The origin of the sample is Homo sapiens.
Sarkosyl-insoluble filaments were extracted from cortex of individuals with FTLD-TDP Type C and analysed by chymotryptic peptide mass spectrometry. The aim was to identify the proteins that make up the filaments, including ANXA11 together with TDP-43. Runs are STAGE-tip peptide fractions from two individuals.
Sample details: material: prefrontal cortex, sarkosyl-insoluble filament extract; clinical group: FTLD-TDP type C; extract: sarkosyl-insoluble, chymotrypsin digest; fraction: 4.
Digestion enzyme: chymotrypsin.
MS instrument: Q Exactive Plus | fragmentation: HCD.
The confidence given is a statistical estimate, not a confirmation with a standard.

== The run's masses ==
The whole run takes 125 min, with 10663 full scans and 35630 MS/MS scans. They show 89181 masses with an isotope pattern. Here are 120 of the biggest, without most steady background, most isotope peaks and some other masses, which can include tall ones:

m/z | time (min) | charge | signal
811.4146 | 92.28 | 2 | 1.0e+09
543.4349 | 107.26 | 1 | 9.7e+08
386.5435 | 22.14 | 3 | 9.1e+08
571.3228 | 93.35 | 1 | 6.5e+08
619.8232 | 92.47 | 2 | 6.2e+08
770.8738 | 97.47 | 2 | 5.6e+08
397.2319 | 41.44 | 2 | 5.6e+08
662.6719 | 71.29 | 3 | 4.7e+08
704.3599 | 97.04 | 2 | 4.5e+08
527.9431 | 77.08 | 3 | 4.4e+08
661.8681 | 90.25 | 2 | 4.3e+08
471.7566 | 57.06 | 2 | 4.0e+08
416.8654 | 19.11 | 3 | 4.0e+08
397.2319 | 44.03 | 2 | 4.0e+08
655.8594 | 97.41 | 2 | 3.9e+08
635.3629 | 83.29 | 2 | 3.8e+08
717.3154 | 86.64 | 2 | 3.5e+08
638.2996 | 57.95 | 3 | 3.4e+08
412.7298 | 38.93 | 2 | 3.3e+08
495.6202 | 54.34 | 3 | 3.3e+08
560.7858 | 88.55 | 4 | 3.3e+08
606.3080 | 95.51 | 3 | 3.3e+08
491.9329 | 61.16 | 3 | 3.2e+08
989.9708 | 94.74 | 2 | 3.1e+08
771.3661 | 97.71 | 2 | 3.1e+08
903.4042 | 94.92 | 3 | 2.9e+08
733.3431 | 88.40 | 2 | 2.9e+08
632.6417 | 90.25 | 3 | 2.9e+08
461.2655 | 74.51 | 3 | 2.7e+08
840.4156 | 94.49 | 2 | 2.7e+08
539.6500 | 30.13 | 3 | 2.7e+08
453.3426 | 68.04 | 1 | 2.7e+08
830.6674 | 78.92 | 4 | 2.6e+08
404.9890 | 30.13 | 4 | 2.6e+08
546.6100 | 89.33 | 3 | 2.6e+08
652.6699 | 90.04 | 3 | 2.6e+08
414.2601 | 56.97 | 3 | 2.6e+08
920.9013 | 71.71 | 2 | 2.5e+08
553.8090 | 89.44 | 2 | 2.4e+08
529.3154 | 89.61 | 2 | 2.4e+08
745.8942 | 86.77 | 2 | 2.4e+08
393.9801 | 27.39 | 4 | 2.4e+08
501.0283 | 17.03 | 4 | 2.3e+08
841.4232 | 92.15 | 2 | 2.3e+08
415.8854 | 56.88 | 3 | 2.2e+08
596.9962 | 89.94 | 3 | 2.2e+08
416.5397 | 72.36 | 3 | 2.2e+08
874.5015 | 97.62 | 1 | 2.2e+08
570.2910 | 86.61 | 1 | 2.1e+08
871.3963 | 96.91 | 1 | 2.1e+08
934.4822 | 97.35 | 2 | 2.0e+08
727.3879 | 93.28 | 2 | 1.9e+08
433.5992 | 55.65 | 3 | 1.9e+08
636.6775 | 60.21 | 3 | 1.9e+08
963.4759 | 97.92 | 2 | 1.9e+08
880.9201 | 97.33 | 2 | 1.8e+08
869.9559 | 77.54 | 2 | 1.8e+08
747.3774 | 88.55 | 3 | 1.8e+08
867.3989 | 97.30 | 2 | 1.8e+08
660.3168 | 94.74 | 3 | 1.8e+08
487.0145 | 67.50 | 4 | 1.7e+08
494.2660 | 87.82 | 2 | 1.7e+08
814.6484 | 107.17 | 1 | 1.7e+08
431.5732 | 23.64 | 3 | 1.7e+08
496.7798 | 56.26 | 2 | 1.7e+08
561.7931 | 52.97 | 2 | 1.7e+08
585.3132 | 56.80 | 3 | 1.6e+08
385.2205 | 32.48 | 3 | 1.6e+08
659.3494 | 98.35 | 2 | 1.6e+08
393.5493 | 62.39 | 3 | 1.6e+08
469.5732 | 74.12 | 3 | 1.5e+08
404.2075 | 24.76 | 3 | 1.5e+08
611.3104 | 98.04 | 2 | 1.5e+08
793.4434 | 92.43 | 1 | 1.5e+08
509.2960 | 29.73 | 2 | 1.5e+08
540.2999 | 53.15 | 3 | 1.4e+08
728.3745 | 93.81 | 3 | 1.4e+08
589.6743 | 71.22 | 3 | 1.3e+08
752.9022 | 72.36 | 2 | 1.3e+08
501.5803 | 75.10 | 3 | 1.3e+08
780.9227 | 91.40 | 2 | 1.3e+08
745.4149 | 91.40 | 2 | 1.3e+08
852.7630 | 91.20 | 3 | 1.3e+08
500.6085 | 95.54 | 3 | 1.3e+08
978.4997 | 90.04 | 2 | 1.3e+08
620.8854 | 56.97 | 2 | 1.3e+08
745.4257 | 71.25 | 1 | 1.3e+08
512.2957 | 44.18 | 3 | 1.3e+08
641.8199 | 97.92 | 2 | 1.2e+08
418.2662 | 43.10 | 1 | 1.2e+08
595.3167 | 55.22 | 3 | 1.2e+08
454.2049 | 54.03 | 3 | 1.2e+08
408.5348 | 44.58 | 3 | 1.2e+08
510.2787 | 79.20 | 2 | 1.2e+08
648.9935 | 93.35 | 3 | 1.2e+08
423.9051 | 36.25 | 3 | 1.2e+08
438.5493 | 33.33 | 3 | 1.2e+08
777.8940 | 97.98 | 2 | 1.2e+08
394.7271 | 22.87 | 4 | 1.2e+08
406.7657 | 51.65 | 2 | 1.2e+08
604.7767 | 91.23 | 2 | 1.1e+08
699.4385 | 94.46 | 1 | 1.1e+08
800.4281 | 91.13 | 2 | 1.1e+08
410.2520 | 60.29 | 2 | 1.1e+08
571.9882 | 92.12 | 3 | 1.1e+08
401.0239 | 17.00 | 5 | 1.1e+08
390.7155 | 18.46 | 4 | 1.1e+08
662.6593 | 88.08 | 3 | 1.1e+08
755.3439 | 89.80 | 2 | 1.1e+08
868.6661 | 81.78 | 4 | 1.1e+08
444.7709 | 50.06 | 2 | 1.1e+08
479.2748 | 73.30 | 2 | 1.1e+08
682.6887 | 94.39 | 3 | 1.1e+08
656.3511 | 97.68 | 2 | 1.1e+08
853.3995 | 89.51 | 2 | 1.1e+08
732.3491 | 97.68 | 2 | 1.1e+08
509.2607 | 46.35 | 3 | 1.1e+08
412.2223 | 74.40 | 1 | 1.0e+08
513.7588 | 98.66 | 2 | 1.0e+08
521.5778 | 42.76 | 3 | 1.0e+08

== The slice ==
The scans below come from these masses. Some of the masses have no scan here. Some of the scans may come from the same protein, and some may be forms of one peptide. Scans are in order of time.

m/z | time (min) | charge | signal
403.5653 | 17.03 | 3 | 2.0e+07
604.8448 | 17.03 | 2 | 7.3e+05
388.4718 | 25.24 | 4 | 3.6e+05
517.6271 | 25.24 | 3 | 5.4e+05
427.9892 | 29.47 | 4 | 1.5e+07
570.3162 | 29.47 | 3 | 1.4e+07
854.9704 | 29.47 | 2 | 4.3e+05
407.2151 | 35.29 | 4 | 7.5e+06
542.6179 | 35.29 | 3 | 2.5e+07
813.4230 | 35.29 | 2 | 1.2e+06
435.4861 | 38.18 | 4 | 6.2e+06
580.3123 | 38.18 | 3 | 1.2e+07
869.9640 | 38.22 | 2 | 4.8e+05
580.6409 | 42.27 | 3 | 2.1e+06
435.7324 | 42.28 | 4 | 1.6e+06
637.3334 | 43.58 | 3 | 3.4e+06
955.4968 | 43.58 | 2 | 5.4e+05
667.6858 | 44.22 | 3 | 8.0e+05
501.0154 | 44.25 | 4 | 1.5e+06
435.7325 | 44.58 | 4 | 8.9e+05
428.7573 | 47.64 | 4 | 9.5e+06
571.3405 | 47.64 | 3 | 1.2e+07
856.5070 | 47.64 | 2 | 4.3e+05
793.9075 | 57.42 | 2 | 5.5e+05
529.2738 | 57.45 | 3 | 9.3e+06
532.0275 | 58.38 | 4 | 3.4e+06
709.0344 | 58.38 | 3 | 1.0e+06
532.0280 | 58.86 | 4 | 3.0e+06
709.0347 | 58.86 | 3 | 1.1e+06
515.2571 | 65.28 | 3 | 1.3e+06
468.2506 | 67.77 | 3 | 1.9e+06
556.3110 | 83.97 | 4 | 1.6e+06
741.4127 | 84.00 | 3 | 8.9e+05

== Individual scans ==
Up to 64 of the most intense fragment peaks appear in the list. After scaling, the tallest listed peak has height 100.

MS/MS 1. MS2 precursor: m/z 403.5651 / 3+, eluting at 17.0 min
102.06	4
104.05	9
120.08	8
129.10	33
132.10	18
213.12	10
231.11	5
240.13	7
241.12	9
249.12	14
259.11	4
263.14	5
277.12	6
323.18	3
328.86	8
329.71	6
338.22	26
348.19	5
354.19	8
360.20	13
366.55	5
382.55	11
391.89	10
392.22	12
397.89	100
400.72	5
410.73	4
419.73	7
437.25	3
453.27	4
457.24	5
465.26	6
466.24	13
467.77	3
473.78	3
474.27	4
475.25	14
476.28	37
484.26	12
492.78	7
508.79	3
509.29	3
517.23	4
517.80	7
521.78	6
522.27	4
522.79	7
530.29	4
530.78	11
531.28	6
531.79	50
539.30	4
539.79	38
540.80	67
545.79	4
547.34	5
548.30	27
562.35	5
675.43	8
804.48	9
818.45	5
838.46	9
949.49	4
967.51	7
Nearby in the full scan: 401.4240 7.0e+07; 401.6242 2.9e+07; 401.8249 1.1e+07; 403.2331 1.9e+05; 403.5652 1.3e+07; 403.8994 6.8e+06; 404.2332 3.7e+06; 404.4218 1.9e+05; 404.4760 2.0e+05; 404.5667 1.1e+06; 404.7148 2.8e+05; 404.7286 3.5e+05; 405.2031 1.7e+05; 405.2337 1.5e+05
Ions assigned: y1 132.10, y2 263.14, y4 547.34, y5 675.43, y5²⁺ 338.22, y6 804.48, y7²⁺ 476.28, y8²⁺ 540.80, b6 818.45, b7²⁺ 473.78, b8²⁺ 539.30, y5-NH3²⁺ 329.71, y7-NH3²⁺ 467.77, y8-H2O²⁺ 531.79, b2-H2O 240.13, b2-NH3 241.12, b4-NH3 517.23, b6-H2O²⁺ 400.72, b7-NH3²⁺ 465.26, b8-H2O²⁺ 530.29, b8-NH3²⁺ 530.78, precursor-NH3³⁺ 397.89, int(EF-CO) 249.12, int(EF-H2O) 259.11, int(EF) 277.12, immonium E 102.06, immonium M 104.05, immonium F 120.08
Peptide: KEFEKRKML
Estimated confidence: 99%
Also possible: none found

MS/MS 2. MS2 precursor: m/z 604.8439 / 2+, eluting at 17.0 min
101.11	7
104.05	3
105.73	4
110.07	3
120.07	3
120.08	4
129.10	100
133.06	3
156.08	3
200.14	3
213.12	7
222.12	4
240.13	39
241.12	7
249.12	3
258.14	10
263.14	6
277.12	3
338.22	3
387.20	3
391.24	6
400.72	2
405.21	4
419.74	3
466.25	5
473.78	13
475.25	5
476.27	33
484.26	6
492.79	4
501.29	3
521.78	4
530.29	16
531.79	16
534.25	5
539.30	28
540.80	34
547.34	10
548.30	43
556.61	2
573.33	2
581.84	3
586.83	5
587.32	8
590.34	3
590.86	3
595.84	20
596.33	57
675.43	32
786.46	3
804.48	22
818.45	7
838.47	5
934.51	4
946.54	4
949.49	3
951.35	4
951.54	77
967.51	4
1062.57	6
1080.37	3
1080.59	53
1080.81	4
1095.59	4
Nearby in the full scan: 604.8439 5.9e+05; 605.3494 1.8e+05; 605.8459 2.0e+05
Same neutral mass as scan 1, in a different charge state and at about the same time. Shared peaks include that scan's b8²⁺, y2, y4, y5, y5²⁺, y6, y7²⁺ and y8²⁺.
Ions assigned: y2 263.14, y3 391.24, y4 547.34, y5 675.43, y5²⁺ 338.22, y6 804.48, y7 951.54, y7²⁺ 476.27, y8 1080.59, y8²⁺ 540.80, b2 258.14, b3 405.21, b4 534.25, b6 818.45, b7 946.54, b7²⁺ 473.78, b8²⁺ 539.30, y7-NH3 934.51, y8-H2O 1062.57, y8-H2O²⁺ 531.79, b2-H2O 240.13, b2-NH3 241.12, b3-H2O 387.20, b6-H2O²⁺ 400.72, b8-H2O²⁺ 530.29, a1 101.11, precursor-H2O²⁺ 595.84, precursor-NH3²⁺ 596.33, int(EF-CO) 249.12, int(EF) 277.12, immonium M 104.05, immonium F 120.08
Peptide: KEFEKRKML
Estimated confidence: 99%
Also possible: none found

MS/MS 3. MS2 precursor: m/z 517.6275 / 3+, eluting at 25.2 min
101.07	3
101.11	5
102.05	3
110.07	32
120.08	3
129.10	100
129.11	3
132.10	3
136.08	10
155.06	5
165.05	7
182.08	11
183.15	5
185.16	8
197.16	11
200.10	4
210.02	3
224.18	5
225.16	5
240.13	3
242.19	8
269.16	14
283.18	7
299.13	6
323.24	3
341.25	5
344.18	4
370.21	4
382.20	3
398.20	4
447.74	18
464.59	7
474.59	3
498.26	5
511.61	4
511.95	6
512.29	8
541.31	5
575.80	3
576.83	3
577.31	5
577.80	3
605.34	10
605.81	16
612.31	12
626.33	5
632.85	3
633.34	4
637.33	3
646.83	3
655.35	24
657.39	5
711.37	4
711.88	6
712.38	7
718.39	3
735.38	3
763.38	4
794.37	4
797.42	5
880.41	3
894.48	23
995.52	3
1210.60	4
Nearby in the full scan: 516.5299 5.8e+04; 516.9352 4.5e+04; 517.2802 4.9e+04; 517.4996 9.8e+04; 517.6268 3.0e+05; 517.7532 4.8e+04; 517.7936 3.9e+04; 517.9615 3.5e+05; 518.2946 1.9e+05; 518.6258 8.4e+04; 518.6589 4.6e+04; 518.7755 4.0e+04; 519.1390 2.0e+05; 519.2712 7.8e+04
Ions assigned: y1 132.10, y2 269.16, y3 370.21, y4 498.26, y6 612.31, y8 797.42, y9 894.48, y9²⁺ 447.74, y10 995.52, y12²⁺ 577.31, y13 1210.60, y13²⁺ 605.81, y14²⁺ 655.35, y15²⁺ 711.88, b2 242.19, b3 341.25, b7 657.39, y14-NH3²⁺ 646.83, b2-H2O 224.18, b2-NH3 225.16, b3-H2O 323.24, b14-H2O²⁺ 632.85, b14-NH3²⁺ 633.34, a1 101.11, precursor-NH3³⁺ 511.95, int(PGK) 283.18, immonium Q 101.07, immonium H 110.07, precursor-NH3³⁺ iso1 512.29, y15²⁺ iso1 712.38
Peptide: KLVGGTTPGKGGQTHL
Estimated confidence: 99%
Also possible: none found

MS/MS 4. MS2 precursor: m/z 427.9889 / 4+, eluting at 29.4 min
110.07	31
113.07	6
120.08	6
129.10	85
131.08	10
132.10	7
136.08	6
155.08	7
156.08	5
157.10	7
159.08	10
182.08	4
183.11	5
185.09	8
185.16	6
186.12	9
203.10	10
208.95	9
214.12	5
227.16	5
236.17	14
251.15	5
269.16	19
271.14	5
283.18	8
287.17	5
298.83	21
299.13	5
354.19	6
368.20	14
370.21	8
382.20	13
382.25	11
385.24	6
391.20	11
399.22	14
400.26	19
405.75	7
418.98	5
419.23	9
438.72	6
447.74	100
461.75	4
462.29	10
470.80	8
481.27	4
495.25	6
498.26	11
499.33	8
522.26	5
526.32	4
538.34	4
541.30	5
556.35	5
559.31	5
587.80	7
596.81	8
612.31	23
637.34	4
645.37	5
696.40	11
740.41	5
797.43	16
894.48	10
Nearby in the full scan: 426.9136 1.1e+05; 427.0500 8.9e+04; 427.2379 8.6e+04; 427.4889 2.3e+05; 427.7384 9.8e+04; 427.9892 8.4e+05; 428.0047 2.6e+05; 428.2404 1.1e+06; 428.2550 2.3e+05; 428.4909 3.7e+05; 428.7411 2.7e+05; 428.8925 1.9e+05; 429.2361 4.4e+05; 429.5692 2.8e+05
Relative to scan 3, this peptide measures about 158.07 Da heavier. Recurring here: scan 3's y1, y2, y3, y4, y6, y8, y9 and y9²⁺. Shifted by that mass: that scan's b2 to 400.26 (b4 here), b3 to 499.33 (b5 here).
Ions assigned: y1 132.10, y2 269.16, y3 370.21, y4 498.26, y6 612.31, y7 740.41, y8 797.43, y8²⁺ 399.22, y9 894.48, y9²⁺ 447.74, y9³⁺ 298.83, b2 159.08, b3 287.17, b4 400.26, b5 499.33, y2-H2O 251.15, y13-H2O²⁺ 596.81, b4-H2O 382.25, b6-H2O 538.34, b8-H2O 696.40, a2 131.08, int(VG-CO) 129.10, int(PG) 155.08, int(VG) 157.10, int(TT-H2O) 185.09, int(GK) 186.12, int(TT) 203.10, int(VGG) 214.12, int(PGK) 283.18, immonium H 110.07
Peptide: GTKLVGGTTPGKGGQTHL
Estimated confidence: 99%
Also possible: none found

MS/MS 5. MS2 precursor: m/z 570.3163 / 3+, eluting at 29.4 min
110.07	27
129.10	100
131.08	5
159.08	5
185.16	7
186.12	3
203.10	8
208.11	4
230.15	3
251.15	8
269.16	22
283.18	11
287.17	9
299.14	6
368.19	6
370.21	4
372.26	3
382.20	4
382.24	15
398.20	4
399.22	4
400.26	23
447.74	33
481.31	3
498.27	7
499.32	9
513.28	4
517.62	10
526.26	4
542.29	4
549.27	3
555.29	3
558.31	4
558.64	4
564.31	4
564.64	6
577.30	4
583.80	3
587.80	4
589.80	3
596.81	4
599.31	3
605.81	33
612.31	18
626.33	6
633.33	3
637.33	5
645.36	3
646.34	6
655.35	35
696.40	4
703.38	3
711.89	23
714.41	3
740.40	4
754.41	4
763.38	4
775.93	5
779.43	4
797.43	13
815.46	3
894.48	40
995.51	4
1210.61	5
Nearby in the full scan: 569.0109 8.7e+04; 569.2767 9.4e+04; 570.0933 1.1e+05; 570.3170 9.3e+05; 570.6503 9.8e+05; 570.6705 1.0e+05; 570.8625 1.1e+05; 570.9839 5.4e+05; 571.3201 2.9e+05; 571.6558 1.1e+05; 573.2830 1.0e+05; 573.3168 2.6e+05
The same neutral mass as scan 4, in a different charge state and at about the same time. Recurring here: that scan's y3, y4, y6, y7, y8, y8²⁺, y9 and y9²⁺.
Ions assigned: y2 269.16, y3 370.21, y4 498.27, y5 555.29, y6 612.31, y7 740.40, y8 797.43, y8²⁺ 399.22, y9 894.48, y9²⁺ 447.74, y12²⁺ 577.30, y13 1210.61, y13²⁺ 605.81, y14²⁺ 655.35, y15²⁺ 711.89, y16²⁺ 775.93, y16³⁺ 517.62, b2 159.08, b3 287.17, b4 400.26, b5 499.32, b8 714.41, b9 815.46, y2-H2O 251.15, y13-H2O²⁺ 596.81, y14-H2O²⁺ 646.34, y15-NH3²⁺ 703.38, b4-H2O 382.24, b5-H2O 481.31, b8-H2O 696.40, a2 131.08, a4 372.26, precursor-H2O³⁺ 564.31, precursor-NH3³⁺ 564.64, int(GK) 186.12, int(TT) 203.10, int(TK) 230.15, int(PGK) 283.18, immonium H 110.07
Peptide: GTKLVGGTTPGKGGQTHL
Estimated confidence: 99%
Also possible: none found

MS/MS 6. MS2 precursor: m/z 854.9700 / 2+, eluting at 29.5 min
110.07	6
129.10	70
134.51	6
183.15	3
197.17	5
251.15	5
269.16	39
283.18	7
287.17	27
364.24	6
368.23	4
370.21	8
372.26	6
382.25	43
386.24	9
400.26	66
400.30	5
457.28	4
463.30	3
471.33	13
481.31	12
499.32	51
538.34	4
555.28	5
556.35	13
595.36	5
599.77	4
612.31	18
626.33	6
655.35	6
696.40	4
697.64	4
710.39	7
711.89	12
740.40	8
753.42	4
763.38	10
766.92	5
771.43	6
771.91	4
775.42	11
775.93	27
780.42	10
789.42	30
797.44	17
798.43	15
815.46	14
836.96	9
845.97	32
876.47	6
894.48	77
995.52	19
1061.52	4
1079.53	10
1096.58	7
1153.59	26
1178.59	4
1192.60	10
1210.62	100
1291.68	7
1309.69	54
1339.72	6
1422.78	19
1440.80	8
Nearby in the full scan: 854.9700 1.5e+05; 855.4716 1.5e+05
The same neutral mass as scan 4, in a different charge state and at about the same time. Recurring here: that scan's b3, b4, b5, y2, y3, y6, y7 and y9.
Ions assigned: y2 269.16, y3 370.21, y5 555.28, y6 612.31, y7 740.40, y9 894.48, y10 995.52, y11 1096.58, y12 1153.59, y13 1210.62, y14 1309.69, y14²⁺ 655.35, y15 1422.78, y15²⁺ 711.89, y16²⁺ 775.93, b3 287.17, b4 400.26, b5 499.32, b6 556.35, b9 815.46, b15 1339.72, b17²⁺ 789.42, y2-H2O 251.15, y9-H2O 876.47, y13-H2O 1192.60, y14-H2O 1291.68, y16-H2O²⁺ 766.92, b4-H2O 382.25, b5-H2O 481.31, b6-H2O 538.34, b7-H2O 595.36, b8-H2O 696.40, b9-NH3 798.43, b17-H2O²⁺ 780.42, a4 372.26, a5 471.33, precursor-H2O²⁺ 845.97, int(PGK) 283.18, immonium H 110.07
Peptide: GTKLVGGTTPGKGGQTHL
Estimated confidence: 99%
Also possible: none found

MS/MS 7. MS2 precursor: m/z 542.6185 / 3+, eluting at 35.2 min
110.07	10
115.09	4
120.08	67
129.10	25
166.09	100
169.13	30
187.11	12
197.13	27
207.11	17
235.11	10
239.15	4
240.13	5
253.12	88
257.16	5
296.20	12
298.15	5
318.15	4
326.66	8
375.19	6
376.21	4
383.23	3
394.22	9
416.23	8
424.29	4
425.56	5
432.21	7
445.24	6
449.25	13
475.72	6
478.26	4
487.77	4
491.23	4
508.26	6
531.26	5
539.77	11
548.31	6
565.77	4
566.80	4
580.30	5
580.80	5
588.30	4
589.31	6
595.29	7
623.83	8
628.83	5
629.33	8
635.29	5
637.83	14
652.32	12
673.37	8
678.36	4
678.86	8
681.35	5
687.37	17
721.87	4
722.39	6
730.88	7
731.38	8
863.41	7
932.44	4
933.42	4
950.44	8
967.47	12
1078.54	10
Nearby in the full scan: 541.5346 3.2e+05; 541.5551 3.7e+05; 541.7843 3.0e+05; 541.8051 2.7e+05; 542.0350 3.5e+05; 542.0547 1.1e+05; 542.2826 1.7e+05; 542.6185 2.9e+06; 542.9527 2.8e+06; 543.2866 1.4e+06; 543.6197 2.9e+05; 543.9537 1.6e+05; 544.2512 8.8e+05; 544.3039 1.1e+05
Ions assigned: y1 166.09, y2 253.12, y5 548.31, y9²⁺ 487.77, b2 257.16, b3 394.22, b4 508.26, b5 595.29, b5²⁺ 298.15, b6 652.32, b6²⁺ 326.66, b7²⁺ 375.19, b8 863.41, b8²⁺ 432.21, b9 950.44, b9²⁺ 475.72, b10 1078.54, b10²⁺ 539.77, b11²⁺ 588.30, b12²⁺ 637.83, b13²⁺ 687.37, b14²⁺ 730.88, y2-H2O 235.11, b2-H2O 239.15, b2-NH3 240.13, b2-H2O²⁺ 120.08, b3-H2O 376.21, b4-NH3 491.23, b6-NH3 635.29, b6-NH3²⁺ 318.15, b9-H2O 932.44, b9-NH3 933.42, b10-NH3²⁺ 531.26, b12-H2O²⁺ 628.83, b12-NH3²⁺ 629.33, b13-H2O²⁺ 678.36, b13-NH3²⁺ 678.86, b14-H2O²⁺ 721.87, int(PV-CO) 169.13, int(VS) 187.11, int(PV) 197.13, int(PVV) 296.20, int(KPVV) 424.29, immonium H 110.07, b14²⁺ iso1 731.38
Peptide: KQHNSGPNSKPVVSF
Estimated confidence: 99%
Also possible: none found

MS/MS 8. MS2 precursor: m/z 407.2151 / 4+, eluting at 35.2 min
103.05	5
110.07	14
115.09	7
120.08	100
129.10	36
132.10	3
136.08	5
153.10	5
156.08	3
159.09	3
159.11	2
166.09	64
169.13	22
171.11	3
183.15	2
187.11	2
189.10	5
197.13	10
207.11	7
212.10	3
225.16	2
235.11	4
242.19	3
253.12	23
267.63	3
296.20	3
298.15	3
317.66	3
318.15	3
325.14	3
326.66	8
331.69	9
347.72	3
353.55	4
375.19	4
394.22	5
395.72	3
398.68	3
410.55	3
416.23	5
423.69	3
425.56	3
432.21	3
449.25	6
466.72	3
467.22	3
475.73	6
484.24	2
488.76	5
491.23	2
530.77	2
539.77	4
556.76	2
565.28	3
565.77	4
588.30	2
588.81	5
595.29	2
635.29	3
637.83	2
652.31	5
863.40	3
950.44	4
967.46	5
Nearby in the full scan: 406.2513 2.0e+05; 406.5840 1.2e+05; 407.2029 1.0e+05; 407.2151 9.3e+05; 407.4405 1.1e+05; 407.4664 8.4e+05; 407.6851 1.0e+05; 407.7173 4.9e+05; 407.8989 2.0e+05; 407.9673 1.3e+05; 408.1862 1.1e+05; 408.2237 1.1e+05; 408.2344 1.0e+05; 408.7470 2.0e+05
The same neutral mass as scan 7, at another charge and at about the same time. The peaks in common include scan 7's b8²⁺, b9, b9²⁺, b10²⁺, b11²⁺, b12²⁺, y1 and y2.
Ions assigned: y1 166.09, y2 253.12, b3 394.22, b5 595.29, b5²⁺ 298.15, b6 652.31, b6²⁺ 326.66, b7²⁺ 375.19, b8 863.40, b8²⁺ 432.21, b9 950.44, b9²⁺ 475.73, b10²⁺ 539.77, b11²⁺ 588.30, b12²⁺ 637.83, b12³⁺ 425.56, y2-H2O 235.11, b2-H2O²⁺ 120.08, b3-NH3²⁺ 189.10, b4-NH3 491.23, b6-NH3 635.29, b6-H2O²⁺ 317.66, b6-NH3²⁺ 318.15, b8-NH3²⁺ 423.69, b9-H2O²⁺ 466.72, b10-H2O²⁺ 530.77, int(VS-CO) 159.11, int(PV-CO) 169.13, int(VS) 187.11, int(PV) 197.13, int(PN) 212.10, int(PVV) 296.20, immonium H 110.07, b9-H2O²⁺ iso1 467.22
Peptide: KQHNSGPNSKPVVSF
Estimated confidence: 99%
Also possible: none found

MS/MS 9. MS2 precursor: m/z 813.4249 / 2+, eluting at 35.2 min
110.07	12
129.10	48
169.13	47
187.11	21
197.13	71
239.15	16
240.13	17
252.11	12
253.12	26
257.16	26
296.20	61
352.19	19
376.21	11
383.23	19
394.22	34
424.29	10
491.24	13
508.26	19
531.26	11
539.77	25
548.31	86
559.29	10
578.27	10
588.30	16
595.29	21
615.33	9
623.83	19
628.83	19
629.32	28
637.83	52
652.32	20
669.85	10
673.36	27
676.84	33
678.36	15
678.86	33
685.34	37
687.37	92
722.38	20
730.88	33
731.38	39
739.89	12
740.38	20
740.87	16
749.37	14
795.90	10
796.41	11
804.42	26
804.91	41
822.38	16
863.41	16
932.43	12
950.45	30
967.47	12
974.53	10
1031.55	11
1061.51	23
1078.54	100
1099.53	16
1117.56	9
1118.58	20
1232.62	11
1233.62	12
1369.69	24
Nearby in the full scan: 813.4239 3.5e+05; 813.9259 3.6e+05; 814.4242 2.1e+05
Same neutral mass as scan 7, at another charge and at about the same time. The peaks in common include that scan's b10, b10²⁺, b11²⁺, b12²⁺, b13²⁺, b14²⁺, y2 and y5.
Ions assigned: y2 253.12, y3 352.19, y5 548.31, y9 974.53, y10 1031.55, y11 1118.58, y12 1232.62, y13 1369.69, y13²⁺ 685.34, b2 257.16, b3 394.22, b4 508.26, b5 595.29, b6 652.32, b7 749.37, b8 863.41, b9 950.45, b10 1078.54, b10²⁺ 539.77, b11²⁺ 588.30, b12²⁺ 637.83, b13²⁺ 687.37, b14²⁺ 730.88, y13-NH3²⁺ 676.84, y14-NH3²⁺ 740.87, b2-H2O 239.15, b2-NH3 240.13, b3-H2O 376.21, b4-NH3 491.24, b5-NH3 578.27, b9-H2O 932.43, b10-NH3 1061.51, b10-NH3²⁺ 531.26, b12-H2O²⁺ 628.83, b12-NH3²⁺ 629.32, b13-H2O²⁺ 678.36, b13-NH3²⁺ 678.86, precursor-H2O²⁺ 804.42, precursor-NH3²⁺ 804.91, int(PV-CO) 169.13, int(VS) 187.11, int(PV) 197.13, int(HN) 252.11, int(PVV) 296.20, int(PVVS) 383.23, int(KPVV) 424.29, immonium H 110.07, b14²⁺ iso1 731.38, y12 iso1 1233.62
Peptide: KQHNSGPNSKPVVSF
Estimated confidence: 99%
Also possible: none found

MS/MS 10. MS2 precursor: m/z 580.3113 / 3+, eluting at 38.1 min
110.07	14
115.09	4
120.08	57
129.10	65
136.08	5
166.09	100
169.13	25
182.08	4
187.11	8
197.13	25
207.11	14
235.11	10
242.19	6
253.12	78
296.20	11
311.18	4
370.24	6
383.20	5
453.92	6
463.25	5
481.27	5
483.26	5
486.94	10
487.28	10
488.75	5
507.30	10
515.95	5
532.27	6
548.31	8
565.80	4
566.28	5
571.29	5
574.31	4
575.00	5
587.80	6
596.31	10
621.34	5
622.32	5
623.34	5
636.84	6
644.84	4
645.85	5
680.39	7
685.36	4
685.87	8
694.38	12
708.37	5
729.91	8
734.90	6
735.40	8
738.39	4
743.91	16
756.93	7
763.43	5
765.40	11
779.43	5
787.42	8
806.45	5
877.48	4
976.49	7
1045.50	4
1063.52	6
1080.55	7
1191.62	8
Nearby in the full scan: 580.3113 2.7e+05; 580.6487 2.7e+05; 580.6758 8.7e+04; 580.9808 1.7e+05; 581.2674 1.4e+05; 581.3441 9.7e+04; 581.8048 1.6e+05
Against scan 9, this peptide measures about 113.08 Da heavier. Recurring here: scan 9's y2 and y5. Moved by the same mass: that scan's b2 to 370.24 (b3 here), b3 to 507.30 (b4 here), b4 to 621.34 (b5 here), b5 to 708.37 (b6 here), b6 to 765.40 (b7 here).
Ions assigned: y1 166.09, y2 253.12, y5 548.31, y7 763.43, y8 877.48, b2 242.19, b3 370.24, b4 507.30, b5 621.34, b5²⁺ 311.18, b6 708.37, b7 765.40, b7²⁺ 383.20, b9 976.49, b9²⁺ 488.75, b10 1063.52, b10²⁺ 532.27, b11 1191.62, b11²⁺ 596.31, b12²⁺ 644.84, b13²⁺ 694.38, b14²⁺ 743.91, b15²⁺ 787.42, y2-H2O 235.11, b10-H2O 1045.50, b11-NH3²⁺ 587.80, b13-H2O²⁺ 685.36, b13-NH3²⁺ 685.87, b14-H2O²⁺ 734.90, b14-NH3²⁺ 735.40, a6 680.39, precursor-H2O³⁺ 574.31, int(PV-CO) 169.13, int(VS) 187.11, int(PV) 197.13, int(PVV) 296.20, immonium H 110.07, immonium F 120.08
Peptide: LKQHNSGPNSKPVVSF
Estimated confidence: 99%
Also possible: none found

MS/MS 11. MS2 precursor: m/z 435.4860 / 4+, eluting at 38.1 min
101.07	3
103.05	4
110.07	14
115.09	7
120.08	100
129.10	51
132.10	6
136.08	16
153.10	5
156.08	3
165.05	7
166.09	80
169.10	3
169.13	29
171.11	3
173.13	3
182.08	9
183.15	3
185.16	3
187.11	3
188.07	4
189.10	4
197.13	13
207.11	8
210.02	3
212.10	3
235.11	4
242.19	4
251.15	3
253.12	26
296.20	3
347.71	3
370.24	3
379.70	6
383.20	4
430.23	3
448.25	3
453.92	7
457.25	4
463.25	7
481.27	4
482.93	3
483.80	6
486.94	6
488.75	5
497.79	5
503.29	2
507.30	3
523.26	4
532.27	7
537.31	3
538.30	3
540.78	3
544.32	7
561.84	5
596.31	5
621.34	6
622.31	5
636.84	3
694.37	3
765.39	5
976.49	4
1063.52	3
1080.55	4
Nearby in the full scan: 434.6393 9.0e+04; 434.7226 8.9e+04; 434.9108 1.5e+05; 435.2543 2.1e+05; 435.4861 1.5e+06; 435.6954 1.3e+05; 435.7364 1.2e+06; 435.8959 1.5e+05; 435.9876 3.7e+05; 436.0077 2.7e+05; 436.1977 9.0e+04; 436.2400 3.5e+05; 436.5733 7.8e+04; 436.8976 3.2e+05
The same neutral mass as scan 10, in a different charge state and at about the same time. Recurring here: that scan's b9, b9²⁺, b10, b10²⁺, b11²⁺, b13²⁺, y1 and y2.
Ions assigned: y1 166.09, y2 253.12, b2 242.19, b3 370.24, b4 507.30, b5 621.34, b7 765.39, b7²⁺ 383.20, b9 976.49, b9²⁺ 488.75, b10 1063.52, b10²⁺ 532.27, b11²⁺ 596.31, b12³⁺ 430.23, b13²⁺ 694.37, b13³⁺ 463.25, y2-H2O 235.11, b10-H2O²⁺ 523.26, int(VS-H2O) 169.10, int(PV-CO) 169.13, int(VS) 187.11, int(PV) 197.13, int(PN) 212.10, int(PVV) 296.20, immonium Q 101.07, immonium H 110.07, immonium F 120.08
Peptide: LKQHNSGPNSKPVVSF
Estimated confidence: 98%
Also possible: none found

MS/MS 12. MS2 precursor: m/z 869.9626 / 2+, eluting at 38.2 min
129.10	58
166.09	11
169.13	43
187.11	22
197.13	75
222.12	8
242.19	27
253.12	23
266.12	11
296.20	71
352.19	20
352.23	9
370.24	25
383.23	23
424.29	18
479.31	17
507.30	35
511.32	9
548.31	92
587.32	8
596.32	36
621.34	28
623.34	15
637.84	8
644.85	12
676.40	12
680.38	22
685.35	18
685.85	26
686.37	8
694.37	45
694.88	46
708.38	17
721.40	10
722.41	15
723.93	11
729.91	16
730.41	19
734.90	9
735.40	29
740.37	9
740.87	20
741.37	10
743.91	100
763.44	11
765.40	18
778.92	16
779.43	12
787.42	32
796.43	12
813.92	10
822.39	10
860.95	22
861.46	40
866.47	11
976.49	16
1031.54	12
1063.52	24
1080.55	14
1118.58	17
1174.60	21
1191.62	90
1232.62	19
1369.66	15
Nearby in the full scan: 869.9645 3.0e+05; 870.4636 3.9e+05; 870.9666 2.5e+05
Same neutral mass as scan 10, in a different charge state and at about the same time. Shared peaks include that scan's b12²⁺, b13²⁺, b14²⁺, b15²⁺, y1, y2, y5 and y7.
Ions assigned: y1 166.09, y2 253.12, y3 352.19, y5 548.31, y6 676.40, y7 763.44, y10 1031.54, y11 1118.58, y12 1232.62, y13 1369.66, y13²⁺ 685.35, b2 242.19, b3 370.24, b4 507.30, b5 621.34, b6 708.38, b7 765.40, b9 976.49, b10 1063.52, b11 1191.62, b11²⁺ 596.32, b12²⁺ 644.85, b13²⁺ 694.37, b14²⁺ 743.91, b15²⁺ 787.42, y14-H2O²⁺ 740.37, b3-H2O 352.23, b11-NH3 1174.60, b11-H2O²⁺ 587.32, b13-NH3²⁺ 685.85, b14-H2O²⁺ 734.90, b14-NH3²⁺ 735.40, b15-NH3²⁺ 778.92, a4 479.31, precursor-H2O²⁺ 860.95, precursor-NH3²⁺ 861.46, int(PV-CO) 169.13, int(VS) 187.11, int(PV) 197.13, int(QH) 266.12, int(PVV) 296.20, int(PVVS) 383.23, int(KPVV) 424.29, int(PNSKPV) 623.34, b13²⁺ iso1 694.88
Peptide: LKQHNSGPNSKPVVSF
Estimated confidence: 99%
Also possible: none found

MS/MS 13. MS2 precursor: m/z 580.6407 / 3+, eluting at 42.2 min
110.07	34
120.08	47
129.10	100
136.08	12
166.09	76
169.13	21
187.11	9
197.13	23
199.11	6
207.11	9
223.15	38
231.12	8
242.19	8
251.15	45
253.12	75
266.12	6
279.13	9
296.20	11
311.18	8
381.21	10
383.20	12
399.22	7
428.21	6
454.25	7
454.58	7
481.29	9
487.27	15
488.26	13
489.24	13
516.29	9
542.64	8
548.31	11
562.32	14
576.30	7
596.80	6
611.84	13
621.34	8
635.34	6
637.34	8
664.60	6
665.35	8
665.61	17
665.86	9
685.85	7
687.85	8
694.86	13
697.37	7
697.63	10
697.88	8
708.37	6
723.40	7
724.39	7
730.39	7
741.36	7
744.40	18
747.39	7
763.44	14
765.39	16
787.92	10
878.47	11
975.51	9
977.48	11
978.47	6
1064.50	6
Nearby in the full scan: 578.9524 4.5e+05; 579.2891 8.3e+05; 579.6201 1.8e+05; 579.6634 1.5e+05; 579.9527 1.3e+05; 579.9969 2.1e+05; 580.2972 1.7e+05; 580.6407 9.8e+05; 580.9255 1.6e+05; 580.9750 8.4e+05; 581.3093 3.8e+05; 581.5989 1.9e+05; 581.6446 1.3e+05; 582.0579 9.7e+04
Against scan 11, this peptide measures about 0.99 Da heavier. Recurring here: scan 11's b2, b5, b7, b7²⁺, y1 and y2. Shifted by that mass, divided by the ion's charge: that scan's b9 to 977.48, b9²⁺ to 489.24, b10 to 1064.50, b11²⁺ to 596.80, b13²⁺ to 694.86.
Ions assigned: y1 166.09, y2 253.12, y5 548.31, y7 763.44, y8 878.47, y9 975.51, y9²⁺ 488.26, y13²⁺ 685.85, b2 242.19, b5 621.34, b5²⁺ 311.18, b6 708.37, b7 765.39, b7²⁺ 383.20, b9 977.48, b9²⁺ 489.24, b10 1064.50, b11²⁺ 596.80, b13²⁺ 694.86, b14²⁺ 744.40, b15²⁺ 787.92, y14-NH3²⁺ 741.36, b7-H2O 747.39, int(PV-CO) 169.13, int(VS) 187.11, int(PV) 197.13, int(QH) 266.12, int(PVV) 296.20, int(PN[Deamidated]SK) 428.21, immonium H 110.07, immonium F 120.08
Peptide: LKQHNSGPN[Deamidated]SKPVVSF
Estimated confidence: 98%
Also possible: none found

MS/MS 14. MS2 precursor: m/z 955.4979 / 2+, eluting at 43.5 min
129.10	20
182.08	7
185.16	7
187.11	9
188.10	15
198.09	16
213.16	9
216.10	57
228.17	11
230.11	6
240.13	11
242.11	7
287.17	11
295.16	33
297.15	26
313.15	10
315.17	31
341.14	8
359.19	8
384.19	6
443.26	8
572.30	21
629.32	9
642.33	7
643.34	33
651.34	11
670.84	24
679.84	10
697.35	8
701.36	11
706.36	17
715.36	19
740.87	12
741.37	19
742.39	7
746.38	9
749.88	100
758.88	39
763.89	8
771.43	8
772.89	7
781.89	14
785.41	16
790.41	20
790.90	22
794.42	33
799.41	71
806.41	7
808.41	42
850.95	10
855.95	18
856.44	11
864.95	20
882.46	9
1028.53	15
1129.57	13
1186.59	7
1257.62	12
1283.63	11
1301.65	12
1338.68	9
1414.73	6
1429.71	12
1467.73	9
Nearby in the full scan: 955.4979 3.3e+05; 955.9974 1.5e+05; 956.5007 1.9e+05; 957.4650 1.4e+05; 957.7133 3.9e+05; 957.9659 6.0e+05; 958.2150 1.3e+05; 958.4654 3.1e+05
Ions assigned: y1 182.08, y2 295.16, y9 882.46, y13 1338.68, y14 1467.73, b2 216.10, b3 315.17, b4 443.26, b5 572.30, b6 643.34, b7 771.43, b9 1028.53, b10 1129.57, b11 1186.59, b12 1257.62, b12²⁺ 629.32, b13²⁺ 679.84, b14 1429.71, b14²⁺ 715.36, b15²⁺ 758.88, b16²⁺ 808.41, b17²⁺ 864.95, b2-H2O 198.09, b3-H2O 297.15, b13-H2O²⁺ 670.84, b14-H2O²⁺ 706.36, b15-H2O²⁺ 749.88, b16-H2O²⁺ 799.41, b17-H2O²⁺ 855.95, b17-NH3²⁺ 856.44, a2 188.10, a3 287.17, int(VI-CO) 185.16, int(SV) 187.11, int(VI) 213.16, int(VK) 228.17, int(QT) 230.11, int(TASV) 359.19
Peptide: NTVKEAKEQTGATASVIY
Estimated confidence: 99%
Also possible: none found

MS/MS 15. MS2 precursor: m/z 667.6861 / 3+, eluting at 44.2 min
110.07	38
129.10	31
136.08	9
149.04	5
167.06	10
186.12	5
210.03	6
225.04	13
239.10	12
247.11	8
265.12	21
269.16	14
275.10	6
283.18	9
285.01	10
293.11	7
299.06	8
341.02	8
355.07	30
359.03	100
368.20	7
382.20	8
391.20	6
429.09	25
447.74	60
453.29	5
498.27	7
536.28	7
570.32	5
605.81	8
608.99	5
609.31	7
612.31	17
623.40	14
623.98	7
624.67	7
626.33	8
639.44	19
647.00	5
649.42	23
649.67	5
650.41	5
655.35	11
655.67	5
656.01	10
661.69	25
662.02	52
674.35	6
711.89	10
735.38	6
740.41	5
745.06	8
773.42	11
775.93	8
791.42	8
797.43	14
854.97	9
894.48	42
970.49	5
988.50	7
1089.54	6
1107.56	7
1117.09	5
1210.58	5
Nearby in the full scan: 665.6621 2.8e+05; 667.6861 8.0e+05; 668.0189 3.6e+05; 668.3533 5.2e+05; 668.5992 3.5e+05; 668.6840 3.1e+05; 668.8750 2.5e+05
Compared with scan 5, this peptide measures about 292.11 Da heavier. Shared peaks include scan 5's y7, y8, y9, y9²⁺, y13²⁺, y14²⁺, y15²⁺ and y16²⁺. Moved by the same mass: scan 5's b5 to 791.42 (b7 here), b9 to 1107.56 (b11 here).
Ions assigned: y2 269.16, y4 498.27, y6 612.31, y7 740.41, y8 797.43, y9 894.48, y9²⁺ 447.74, y13²⁺ 605.81, y14²⁺ 655.35, y15²⁺ 711.89, y16²⁺ 775.93, y18²⁺ 854.97, y18³⁺ 570.32, y19³⁺ 624.67, b2 293.11, b7 791.42, b11 1107.56, b2-H2O 275.10, b6-H2O 674.35, b7-H2O 773.42, b10-H2O 988.50, b11-H2O 1089.54, a2 265.12, precursor-H2O³⁺ 661.69, precursor-NH3³⁺ 662.02, int(GK) 186.12, int(PGK) 283.18, immonium H 110.07, immonium Y 136.08
Peptide: EYGTKLVGGTTPGKGGQTHL
Estimated confidence: 99%
Also possible: none found

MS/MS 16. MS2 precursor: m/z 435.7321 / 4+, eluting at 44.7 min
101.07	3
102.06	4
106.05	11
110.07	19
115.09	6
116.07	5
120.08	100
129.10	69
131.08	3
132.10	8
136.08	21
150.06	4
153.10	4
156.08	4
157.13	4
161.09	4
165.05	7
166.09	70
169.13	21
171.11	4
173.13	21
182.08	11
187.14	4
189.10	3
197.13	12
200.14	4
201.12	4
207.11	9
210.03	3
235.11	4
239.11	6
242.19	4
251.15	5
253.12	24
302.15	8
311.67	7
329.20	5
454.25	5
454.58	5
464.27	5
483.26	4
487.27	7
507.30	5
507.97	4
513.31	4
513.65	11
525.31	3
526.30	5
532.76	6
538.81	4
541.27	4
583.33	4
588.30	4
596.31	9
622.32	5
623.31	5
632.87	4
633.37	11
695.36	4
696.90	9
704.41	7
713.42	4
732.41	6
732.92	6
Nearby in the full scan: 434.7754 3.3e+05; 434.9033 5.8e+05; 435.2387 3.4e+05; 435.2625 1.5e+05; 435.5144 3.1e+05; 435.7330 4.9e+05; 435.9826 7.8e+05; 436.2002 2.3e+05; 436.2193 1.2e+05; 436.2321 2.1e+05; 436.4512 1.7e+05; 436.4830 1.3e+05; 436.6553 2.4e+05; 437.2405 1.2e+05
The same neutral mass as scan 13, in a different charge state, but 2 min later. A modification may sit on another residue here, which would move the fragments between the two sites. The peaks in common include that scan's b2, y1 and y2.
Ions assigned: y1 166.09, y2 253.12, b2 242.19, b4 507.30, b5 622.32, b5²⁺ 311.67, b10²⁺ 532.76, y2-H2O 235.11, b11-NH3²⁺ 588.30, immonium Q 101.07, immonium H 110.07, immonium F 120.08
Peptide: LKQHN[Deamidated]SGPNSKPVVSF
Estimated confidence: 80%
Also possible: LKQHNSGPN[Deamidated]SKPVVSF (5%)

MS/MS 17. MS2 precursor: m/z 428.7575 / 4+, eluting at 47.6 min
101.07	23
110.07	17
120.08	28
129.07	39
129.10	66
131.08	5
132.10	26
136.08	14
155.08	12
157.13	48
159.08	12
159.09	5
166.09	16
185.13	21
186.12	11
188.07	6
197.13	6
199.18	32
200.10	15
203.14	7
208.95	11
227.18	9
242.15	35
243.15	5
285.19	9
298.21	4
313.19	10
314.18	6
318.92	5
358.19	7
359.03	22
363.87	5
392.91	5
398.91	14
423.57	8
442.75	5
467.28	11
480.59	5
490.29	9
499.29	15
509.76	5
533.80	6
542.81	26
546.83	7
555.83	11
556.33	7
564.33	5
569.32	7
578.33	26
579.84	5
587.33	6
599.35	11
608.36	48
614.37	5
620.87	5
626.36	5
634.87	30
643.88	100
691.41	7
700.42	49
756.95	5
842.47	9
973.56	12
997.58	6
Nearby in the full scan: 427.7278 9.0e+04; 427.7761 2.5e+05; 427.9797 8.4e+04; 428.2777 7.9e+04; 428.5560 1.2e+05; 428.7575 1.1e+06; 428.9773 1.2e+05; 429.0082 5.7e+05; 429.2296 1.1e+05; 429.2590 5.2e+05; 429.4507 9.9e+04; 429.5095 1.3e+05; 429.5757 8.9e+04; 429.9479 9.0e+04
Ions assigned: y1 132.10, y2 203.14, y10 973.56, y12²⁺ 579.84, y13²⁺ 608.36, y14²⁺ 643.88, y15²⁺ 700.42, y15³⁺ 467.28, y16²⁺ 756.95, b2 129.07, b3 200.10, b4 313.19, y2-H2O 185.13, y13-H2O²⁺ 599.35, y14-H2O²⁺ 634.87, y15-H2O²⁺ 691.41, a2 101.07, a4 285.19, int(GAI) 242.15, int(AII) 298.21, int(AGGK) 314.18
Peptide: AGAIIAGGKGGAKEKISAL
Estimated confidence: 99%
Also possible: none found

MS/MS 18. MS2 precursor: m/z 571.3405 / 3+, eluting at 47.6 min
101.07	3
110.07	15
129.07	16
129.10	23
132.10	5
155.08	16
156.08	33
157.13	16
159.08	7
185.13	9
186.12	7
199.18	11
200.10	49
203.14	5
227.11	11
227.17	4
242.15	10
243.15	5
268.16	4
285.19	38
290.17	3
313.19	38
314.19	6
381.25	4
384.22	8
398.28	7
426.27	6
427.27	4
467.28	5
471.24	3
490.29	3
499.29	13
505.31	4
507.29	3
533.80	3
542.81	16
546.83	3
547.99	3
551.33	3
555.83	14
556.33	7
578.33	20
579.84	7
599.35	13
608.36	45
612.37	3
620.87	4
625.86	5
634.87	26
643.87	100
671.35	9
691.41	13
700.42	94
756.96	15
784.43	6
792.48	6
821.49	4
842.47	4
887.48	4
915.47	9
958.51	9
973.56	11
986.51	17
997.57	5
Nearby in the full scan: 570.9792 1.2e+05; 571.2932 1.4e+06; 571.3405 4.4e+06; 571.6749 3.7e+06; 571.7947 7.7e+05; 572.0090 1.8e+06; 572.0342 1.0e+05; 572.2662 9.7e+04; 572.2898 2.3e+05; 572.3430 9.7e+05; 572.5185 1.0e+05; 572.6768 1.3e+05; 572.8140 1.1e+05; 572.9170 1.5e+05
Same neutral mass as scan 17, in a different charge state and at about the same time. The peaks in common include scan 17's y1, y2, y10, y12²⁺, y13²⁺, y14²⁺, y15²⁺ and y16²⁺.
Ions assigned: y1 132.10, y2 203.14, y3 290.17, y10 973.56, y11²⁺ 551.33, y12²⁺ 579.84, y13²⁺ 608.36, y14²⁺ 643.87, y15²⁺ 700.42, y16²⁺ 756.96, y17²⁺ 792.48, b2 129.07, b3 200.10, b4 313.19, b5 426.27, y2-H2O 185.13, y13-H2O²⁺ 599.35, y14-H2O²⁺ 634.87, y15-H2O²⁺ 691.41, a2 101.07, a4 285.19, a5 398.28, int(SA) 159.08, int(GK) 186.12, int(II-CO) 199.18, int(II) 227.17, int(GAI) 242.15, int(GGK) 243.15
Peptide: AGAIIAGGKGGAKEKISAL
Estimated confidence: 99%
Also possible: none found

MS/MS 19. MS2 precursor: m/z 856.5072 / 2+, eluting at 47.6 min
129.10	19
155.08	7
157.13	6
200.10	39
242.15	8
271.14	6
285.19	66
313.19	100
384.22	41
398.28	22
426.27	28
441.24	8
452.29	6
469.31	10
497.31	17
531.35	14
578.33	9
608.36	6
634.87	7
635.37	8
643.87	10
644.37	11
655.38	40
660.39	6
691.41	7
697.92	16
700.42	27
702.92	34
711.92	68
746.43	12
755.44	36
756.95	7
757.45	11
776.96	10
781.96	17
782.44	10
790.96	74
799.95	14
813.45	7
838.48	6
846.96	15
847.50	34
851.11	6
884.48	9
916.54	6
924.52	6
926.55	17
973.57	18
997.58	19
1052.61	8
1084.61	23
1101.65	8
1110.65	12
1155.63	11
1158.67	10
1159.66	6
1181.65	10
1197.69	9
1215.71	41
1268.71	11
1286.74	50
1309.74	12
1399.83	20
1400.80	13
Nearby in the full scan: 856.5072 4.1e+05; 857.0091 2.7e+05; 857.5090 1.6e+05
Same neutral mass as scan 18, in a different charge state and at about the same time. The peaks in common include scan 18's b3, b4, b5, y10, y13²⁺, y14²⁺, y15²⁺ and y16²⁺.
Ions assigned: y5 531.35, y6 660.39, y9 916.54, y10 973.57, y11 1101.65, y12 1158.67, y13 1215.71, y13²⁺ 608.36, y14 1286.74, y14²⁺ 643.87, y15 1399.83, y15²⁺ 700.42, y16²⁺ 756.95, b3 200.10, b4 313.19, b5 426.27, b6 497.31, b12 924.52, b13 1052.61, b14 1181.65, b15 1309.74, b15²⁺ 655.38, b16²⁺ 711.92, b17²⁺ 755.44, b18²⁺ 790.96, y13-H2O 1197.69, y14-H2O 1268.71, y14-H2O²⁺ 634.87, y14-NH3²⁺ 635.37, y15-H2O²⁺ 691.41, b16-H2O²⁺ 702.92, b17-H2O²⁺ 746.43, b18-H2O²⁺ 781.96, b18-NH3²⁺ 782.44, a4 285.19, a5 398.28, a6 469.31, precursor-H2O²⁺ 847.50, int(GAI) 242.15, y14²⁺ iso1 644.37
Peptide: AGAIIAGGKGGAKEKISAL
Estimated confidence: 99%
Also possible: none found

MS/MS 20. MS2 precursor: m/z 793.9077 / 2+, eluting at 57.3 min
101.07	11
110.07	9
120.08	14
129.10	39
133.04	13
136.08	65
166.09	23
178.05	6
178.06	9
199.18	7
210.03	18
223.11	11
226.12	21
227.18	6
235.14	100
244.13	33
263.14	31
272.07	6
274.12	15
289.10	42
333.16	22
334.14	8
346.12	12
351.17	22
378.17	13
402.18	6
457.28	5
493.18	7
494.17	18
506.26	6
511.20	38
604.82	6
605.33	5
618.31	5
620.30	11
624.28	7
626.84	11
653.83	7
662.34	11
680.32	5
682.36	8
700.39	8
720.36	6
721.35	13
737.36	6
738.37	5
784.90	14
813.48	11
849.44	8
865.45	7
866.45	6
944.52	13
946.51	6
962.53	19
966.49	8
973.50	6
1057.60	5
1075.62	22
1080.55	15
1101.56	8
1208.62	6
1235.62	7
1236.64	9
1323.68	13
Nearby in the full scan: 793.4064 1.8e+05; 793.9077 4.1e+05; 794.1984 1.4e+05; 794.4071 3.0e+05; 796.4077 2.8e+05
Ions assigned: y1 166.09, y2 223.11, y3 351.17, y4 511.20, y5 624.28, y6 737.36, y7 865.45, y8 966.49, y9 1080.55, y10²⁺ 604.82, y11 1323.68, y11²⁺ 662.34, b2 263.14, b3 378.17, b4 506.26, b5 620.30, b6 721.35, b7 849.44, b8 962.53, b9 1075.62, b10 1235.62, b11²⁺ 682.36, y3-H2O 333.16, y3-NH3 334.14, y4-H2O 493.18, y4-NH3 494.17, y11-NH3²⁺ 653.83, b8-H2O 944.52, b9-H2O 1057.60, a2 235.14, precursor-NH3²⁺ 784.90, int(II-CO) 199.18, int(II) 227.18, int(DK) 244.13, int(IC[Carbamidomethyl]) 274.12, int(C[Carbamidomethyl]Q) 289.10, int(C[Carbamidomethyl]QG) 346.12, int(IC[Carbamidomethyl]Q) 402.18, int(NTKI) 457.28, immonium Q 101.07, immonium F 120.08, immonium C(cam) 133.04, immonium Y 136.08
Peptide: YVDKNTKIIC[Carbamidomethyl]QGF as its M+1 isotope
Estimated confidence: 99%
Also possible: none found

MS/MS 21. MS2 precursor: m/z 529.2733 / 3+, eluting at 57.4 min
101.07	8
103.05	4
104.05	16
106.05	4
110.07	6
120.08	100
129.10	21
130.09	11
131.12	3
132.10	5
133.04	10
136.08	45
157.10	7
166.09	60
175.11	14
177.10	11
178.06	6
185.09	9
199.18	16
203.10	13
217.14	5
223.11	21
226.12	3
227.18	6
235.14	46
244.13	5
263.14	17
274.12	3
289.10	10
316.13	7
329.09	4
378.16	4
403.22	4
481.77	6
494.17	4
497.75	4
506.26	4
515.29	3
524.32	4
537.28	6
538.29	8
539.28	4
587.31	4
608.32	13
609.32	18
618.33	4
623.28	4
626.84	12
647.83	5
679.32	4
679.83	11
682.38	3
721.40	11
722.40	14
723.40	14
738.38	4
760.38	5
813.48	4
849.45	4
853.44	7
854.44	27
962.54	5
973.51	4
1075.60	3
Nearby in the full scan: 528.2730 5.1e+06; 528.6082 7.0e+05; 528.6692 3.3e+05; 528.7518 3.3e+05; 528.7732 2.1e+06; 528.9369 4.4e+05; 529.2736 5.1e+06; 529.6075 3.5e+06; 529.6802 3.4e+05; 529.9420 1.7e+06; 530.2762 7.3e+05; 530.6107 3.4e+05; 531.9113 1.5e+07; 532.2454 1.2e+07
Ions assigned: y1 166.09, y2 223.11, b2 263.14, b3 378.16, b4 506.26, b7 849.45, b8 962.54, b8²⁺ 481.77, b9 1075.60, b10²⁺ 618.33, y4-NH3 494.17, b10-H2O²⁺ 609.32, a2 235.14, int(II-CO) 199.18, int(II) 227.18, int(DK) 244.13, int(IC[Carbamidomethyl]) 274.12, int(C[Carbamidomethyl]Q) 289.10, immonium Q 101.07, immonium F 120.08, immonium C(cam) 133.04, immonium Y 136.08
Peptide: YVDKNTKIIC[Carbamidomethyl]QGF
Estimated confidence: 99%
Also possible: none found

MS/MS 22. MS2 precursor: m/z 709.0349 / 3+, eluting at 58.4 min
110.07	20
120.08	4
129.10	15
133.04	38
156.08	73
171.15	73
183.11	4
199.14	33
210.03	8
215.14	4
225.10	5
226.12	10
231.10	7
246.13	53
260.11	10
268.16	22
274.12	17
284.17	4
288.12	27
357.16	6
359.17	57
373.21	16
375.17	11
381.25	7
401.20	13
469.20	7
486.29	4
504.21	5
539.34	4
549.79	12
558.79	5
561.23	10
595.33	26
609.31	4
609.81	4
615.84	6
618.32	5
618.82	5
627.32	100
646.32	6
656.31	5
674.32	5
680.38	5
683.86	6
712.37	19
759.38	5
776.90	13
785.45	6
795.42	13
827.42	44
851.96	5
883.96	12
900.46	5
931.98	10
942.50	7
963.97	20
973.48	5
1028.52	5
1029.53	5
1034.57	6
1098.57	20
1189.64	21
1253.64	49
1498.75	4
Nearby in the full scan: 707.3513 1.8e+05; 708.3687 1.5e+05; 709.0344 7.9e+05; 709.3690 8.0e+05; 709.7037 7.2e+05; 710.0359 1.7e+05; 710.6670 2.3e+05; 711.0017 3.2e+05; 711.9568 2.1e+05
Ions assigned: y1 156.08, y2 284.17, y4 539.34, y6 785.45, y7 900.46, y8 1028.52, y10 1253.64, y10²⁺ 627.32, y11²⁺ 683.86, y12²⁺ 712.37, y13²⁺ 776.90, y14²⁺ 827.42, y15²⁺ 883.96, y16²⁺ 963.97, b2 199.14, b3 359.17, y10-CH4SO 1189.64, y10-CH4SO²⁺ 595.33, y10-H2O²⁺ 618.32, y12-CH4SO²⁺ 680.38, y14-CH4SO²⁺ 795.42, y15-CH4SO²⁺ 851.96, y16-CH4SO²⁺ 931.98, a2 171.15, int(IT) 215.14, int(PQ) 226.12, int(TE) 231.10, int(C[Carbamidomethyl]I-CO) 246.13, int(VC[Carbamidomethyl]) 260.11, int(GIP) 268.16, int(C[Carbamidomethyl]I) 274.12, int(TEG) 288.12, int(C[Carbamidomethyl]IT-H2O) 357.16, int(C[Carbamidomethyl]IT) 375.17, int(ITEG) 401.20, int(PQQD) 469.20, int(C[Carbamidomethyl]ITE) 504.21, immonium H 110.07, immonium C(cam) 133.04, y10-H2O²⁺ iso1 618.82, y8 iso1 1029.53
Peptide: VVC[Carbamidomethyl]ITEGIPQQDM[Oxidation]VRVKH
Estimated confidence: 99%
Also possible: none found

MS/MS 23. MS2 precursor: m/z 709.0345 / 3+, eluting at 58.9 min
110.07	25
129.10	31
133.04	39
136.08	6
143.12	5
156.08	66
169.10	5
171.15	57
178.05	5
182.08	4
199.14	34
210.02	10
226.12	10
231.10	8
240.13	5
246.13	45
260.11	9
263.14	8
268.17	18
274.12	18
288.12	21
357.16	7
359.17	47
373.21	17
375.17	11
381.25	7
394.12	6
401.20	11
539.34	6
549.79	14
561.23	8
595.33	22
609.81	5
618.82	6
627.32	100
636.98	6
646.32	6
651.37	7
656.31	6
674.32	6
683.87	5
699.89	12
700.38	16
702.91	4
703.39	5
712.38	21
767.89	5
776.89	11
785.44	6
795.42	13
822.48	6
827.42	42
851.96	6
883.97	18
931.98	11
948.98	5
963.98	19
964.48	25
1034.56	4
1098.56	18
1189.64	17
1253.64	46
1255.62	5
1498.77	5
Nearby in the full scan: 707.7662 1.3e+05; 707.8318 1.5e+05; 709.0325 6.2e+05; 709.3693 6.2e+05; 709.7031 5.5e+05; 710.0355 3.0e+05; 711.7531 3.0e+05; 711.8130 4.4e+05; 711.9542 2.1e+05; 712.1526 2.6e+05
The same precursor as scan 22. The peaks in common include that scan's y10, y10²⁺, y11²⁺, y12²⁺, y13²⁺, y14²⁺, y15²⁺ and y16²⁺.
Ions assigned: y1 156.08, y4 539.34, y6 785.44, y10 1253.64, y10²⁺ 627.32, y11²⁺ 683.87, y12²⁺ 712.38, y13²⁺ 776.89, y14²⁺ 827.42, y15²⁺ 883.97, y16²⁺ 963.98, b2 199.14, b3 359.17, y10-CH4SO 1189.64, y10-CH4SO²⁺ 595.33, y13-H2O²⁺ 767.89, y14-CH4SO²⁺ 795.42, y15-CH4SO²⁺ 851.96, y16-CH4SO²⁺ 931.98, a2 171.15, int(PQ) 226.12, int(TE) 231.10, int(C[Carbamidomethyl]I-CO) 246.13, int(VC[Carbamidomethyl]) 260.11, int(GIP) 268.17, int(C[Carbamidomethyl]I) 274.12, int(TEG) 288.12, int(C[Carbamidomethyl]IT-H2O) 357.16, int(C[Carbamidomethyl]IT) 375.17, int(ITEG) 401.20, immonium H 110.07, immonium C(cam) 133.04, y16²⁺ iso1 964.48
Peptide: VVC[Carbamidomethyl]ITEGIPQQDM[Oxidation]VRVKH
Estimated confidence: 99%
Also possible: none found

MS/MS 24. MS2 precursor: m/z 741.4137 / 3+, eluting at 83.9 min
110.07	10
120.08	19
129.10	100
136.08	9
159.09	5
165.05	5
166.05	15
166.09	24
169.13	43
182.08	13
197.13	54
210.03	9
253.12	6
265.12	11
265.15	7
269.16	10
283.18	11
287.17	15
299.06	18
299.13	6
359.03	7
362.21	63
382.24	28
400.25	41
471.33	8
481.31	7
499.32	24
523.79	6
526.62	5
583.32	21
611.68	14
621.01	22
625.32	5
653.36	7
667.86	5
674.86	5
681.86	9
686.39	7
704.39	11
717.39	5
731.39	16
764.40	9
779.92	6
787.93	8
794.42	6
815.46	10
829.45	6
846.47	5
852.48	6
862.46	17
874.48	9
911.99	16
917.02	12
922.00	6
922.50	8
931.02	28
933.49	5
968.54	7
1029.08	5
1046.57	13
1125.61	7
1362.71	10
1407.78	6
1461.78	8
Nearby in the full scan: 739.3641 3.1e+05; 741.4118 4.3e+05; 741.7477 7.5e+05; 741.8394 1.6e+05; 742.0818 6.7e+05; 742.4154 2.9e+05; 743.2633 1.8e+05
Against scan 5, this peptide measures about 513.29 Da heavier. Shared peaks include that scan's b3, b4, b5 and b9. Shifted by that mass, divided by the ion's charge: that scan's y6 to 1125.61 (y11 here), y9 to 1407.78 (y14 here), y9²⁺ to 704.39 (y14²⁺ here), y13²⁺ to 862.46 (y18²⁺ here), y14²⁺ to 911.99 (y19²⁺ here).
Ions assigned: y1 166.09, y2 265.15, y3 362.21, y11 1125.61, y14 1407.78, y14²⁺ 704.39, y18²⁺ 862.46, y19²⁺ 911.99, y20²⁺ 968.54, b3 287.17, b4 400.25, b5 499.32, b9 815.46, b19²⁺ 874.48, b20²⁺ 931.02, b22²⁺ 1029.08, b3-H2O 269.16, b4-H2O 382.24, b5-H2O 481.31, b20-NH3²⁺ 922.50, a5 471.33, int(PV-CO) 169.13, int(PV) 197.13, int(PGK) 283.18, immonium H 110.07, immonium F 120.08
Peptide: GTKLVGGTTPGKGGQTHLGLPVF
Estimated confidence: 90%
Also possible: none found

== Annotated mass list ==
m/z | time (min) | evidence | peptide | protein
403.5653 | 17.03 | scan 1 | KEFEKRKML | SUCLG1
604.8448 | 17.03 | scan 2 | KEFEKRKML | SUCLG1
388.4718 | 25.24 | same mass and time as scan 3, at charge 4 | KLVGGTTPGKGGQTHL | SUCLG1
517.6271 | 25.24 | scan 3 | KLVGGTTPGKGGQTHL | SUCLG1
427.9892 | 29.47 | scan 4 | GTKLVGGTTPGKGGQTHL | SUCLG1
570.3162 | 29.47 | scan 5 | GTKLVGGTTPGKGGQTHL | SUCLG1
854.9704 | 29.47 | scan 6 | GTKLVGGTTPGKGGQTHL | SUCLG1
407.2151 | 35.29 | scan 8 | KQHNSGPNSKPVVSF | SUCLG1
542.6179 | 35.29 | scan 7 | KQHNSGPNSKPVVSF | SUCLG1
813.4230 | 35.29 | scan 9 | KQHNSGPNSKPVVSF | SUCLG1
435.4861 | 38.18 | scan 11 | LKQHNSGPNSKPVVSF | SUCLG1
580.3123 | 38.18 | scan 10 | LKQHNSGPNSKPVVSF | SUCLG1
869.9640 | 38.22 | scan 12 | LKQHNSGPNSKPVVSF | SUCLG1
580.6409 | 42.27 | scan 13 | LKQHNSGPN[Deamidated]SKPVVSF | SUCLG1
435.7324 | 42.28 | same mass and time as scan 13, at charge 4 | LKQHNSGPN[Deamidated]SKPVVSF | SUCLG1
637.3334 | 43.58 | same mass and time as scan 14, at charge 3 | NTVKEAKEQTGATASVIY | SUCLG1
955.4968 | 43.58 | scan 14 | NTVKEAKEQTGATASVIY | SUCLG1
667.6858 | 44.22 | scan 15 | EYGTKLVGGTTPGKGGQTHL | SUCLG1
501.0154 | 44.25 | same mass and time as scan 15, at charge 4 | EYGTKLVGGTTPGKGGQTHL | SUCLG1
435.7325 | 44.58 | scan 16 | LKQHN[Deamidated]SGPNSKPVVSF (site uncertain) | SUCLG1
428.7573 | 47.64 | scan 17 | AGAIIAGGKGGAKEKISAL | SUCLG1
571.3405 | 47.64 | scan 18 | AGAIIAGGKGGAKEKISAL | SUCLG1
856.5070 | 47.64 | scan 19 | AGAIIAGGKGGAKEKISAL | SUCLG1
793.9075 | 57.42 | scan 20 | YVDKNTKIIC[Carbamidomethyl]QGF as its M+1 isotope | SUCLG1
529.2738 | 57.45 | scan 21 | YVDKNTKIIC[Carbamidomethyl]QGF | SUCLG1
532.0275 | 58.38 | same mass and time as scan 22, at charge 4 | VVC[Carbamidomethyl]ITEGIPQQDM[Oxidation]VRVKH | SUCLG1
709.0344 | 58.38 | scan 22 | VVC[Carbamidomethyl]ITEGIPQQDM[Oxidation]VRVKH | SUCLG1
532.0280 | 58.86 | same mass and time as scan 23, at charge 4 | VVC[Carbamidomethyl]ITEGIPQQDM[Oxidation]VRVKH | SUCLG1
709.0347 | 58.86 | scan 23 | VVC[Carbamidomethyl]ITEGIPQQDM[Oxidation]VRVKH | SUCLG1
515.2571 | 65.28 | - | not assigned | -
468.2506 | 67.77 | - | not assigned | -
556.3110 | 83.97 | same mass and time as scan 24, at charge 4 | GTKLVGGTTPGKGGQTHLGLPVF | SUCLG1
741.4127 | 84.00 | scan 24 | GTKLVGGTTPGKGGQTHLGLPVF | SUCLG1

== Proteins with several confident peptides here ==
- Scans 1, 2, 3, 4, 5, 6, 7, 8, 9, 10, 11, 12, 13, 14, 15, 16, 17, 18, 19, 20, 21, 22, 23 and 24: 11 peptides of Succinate--CoA ligase [ADP/GDP-forming] subunit alpha, mitochondrial (SUCLG1, P53597). These scans cover residues 51-63, 77-119, 140-157, 270-285, 300-318 and 338-346 of its 346 residues.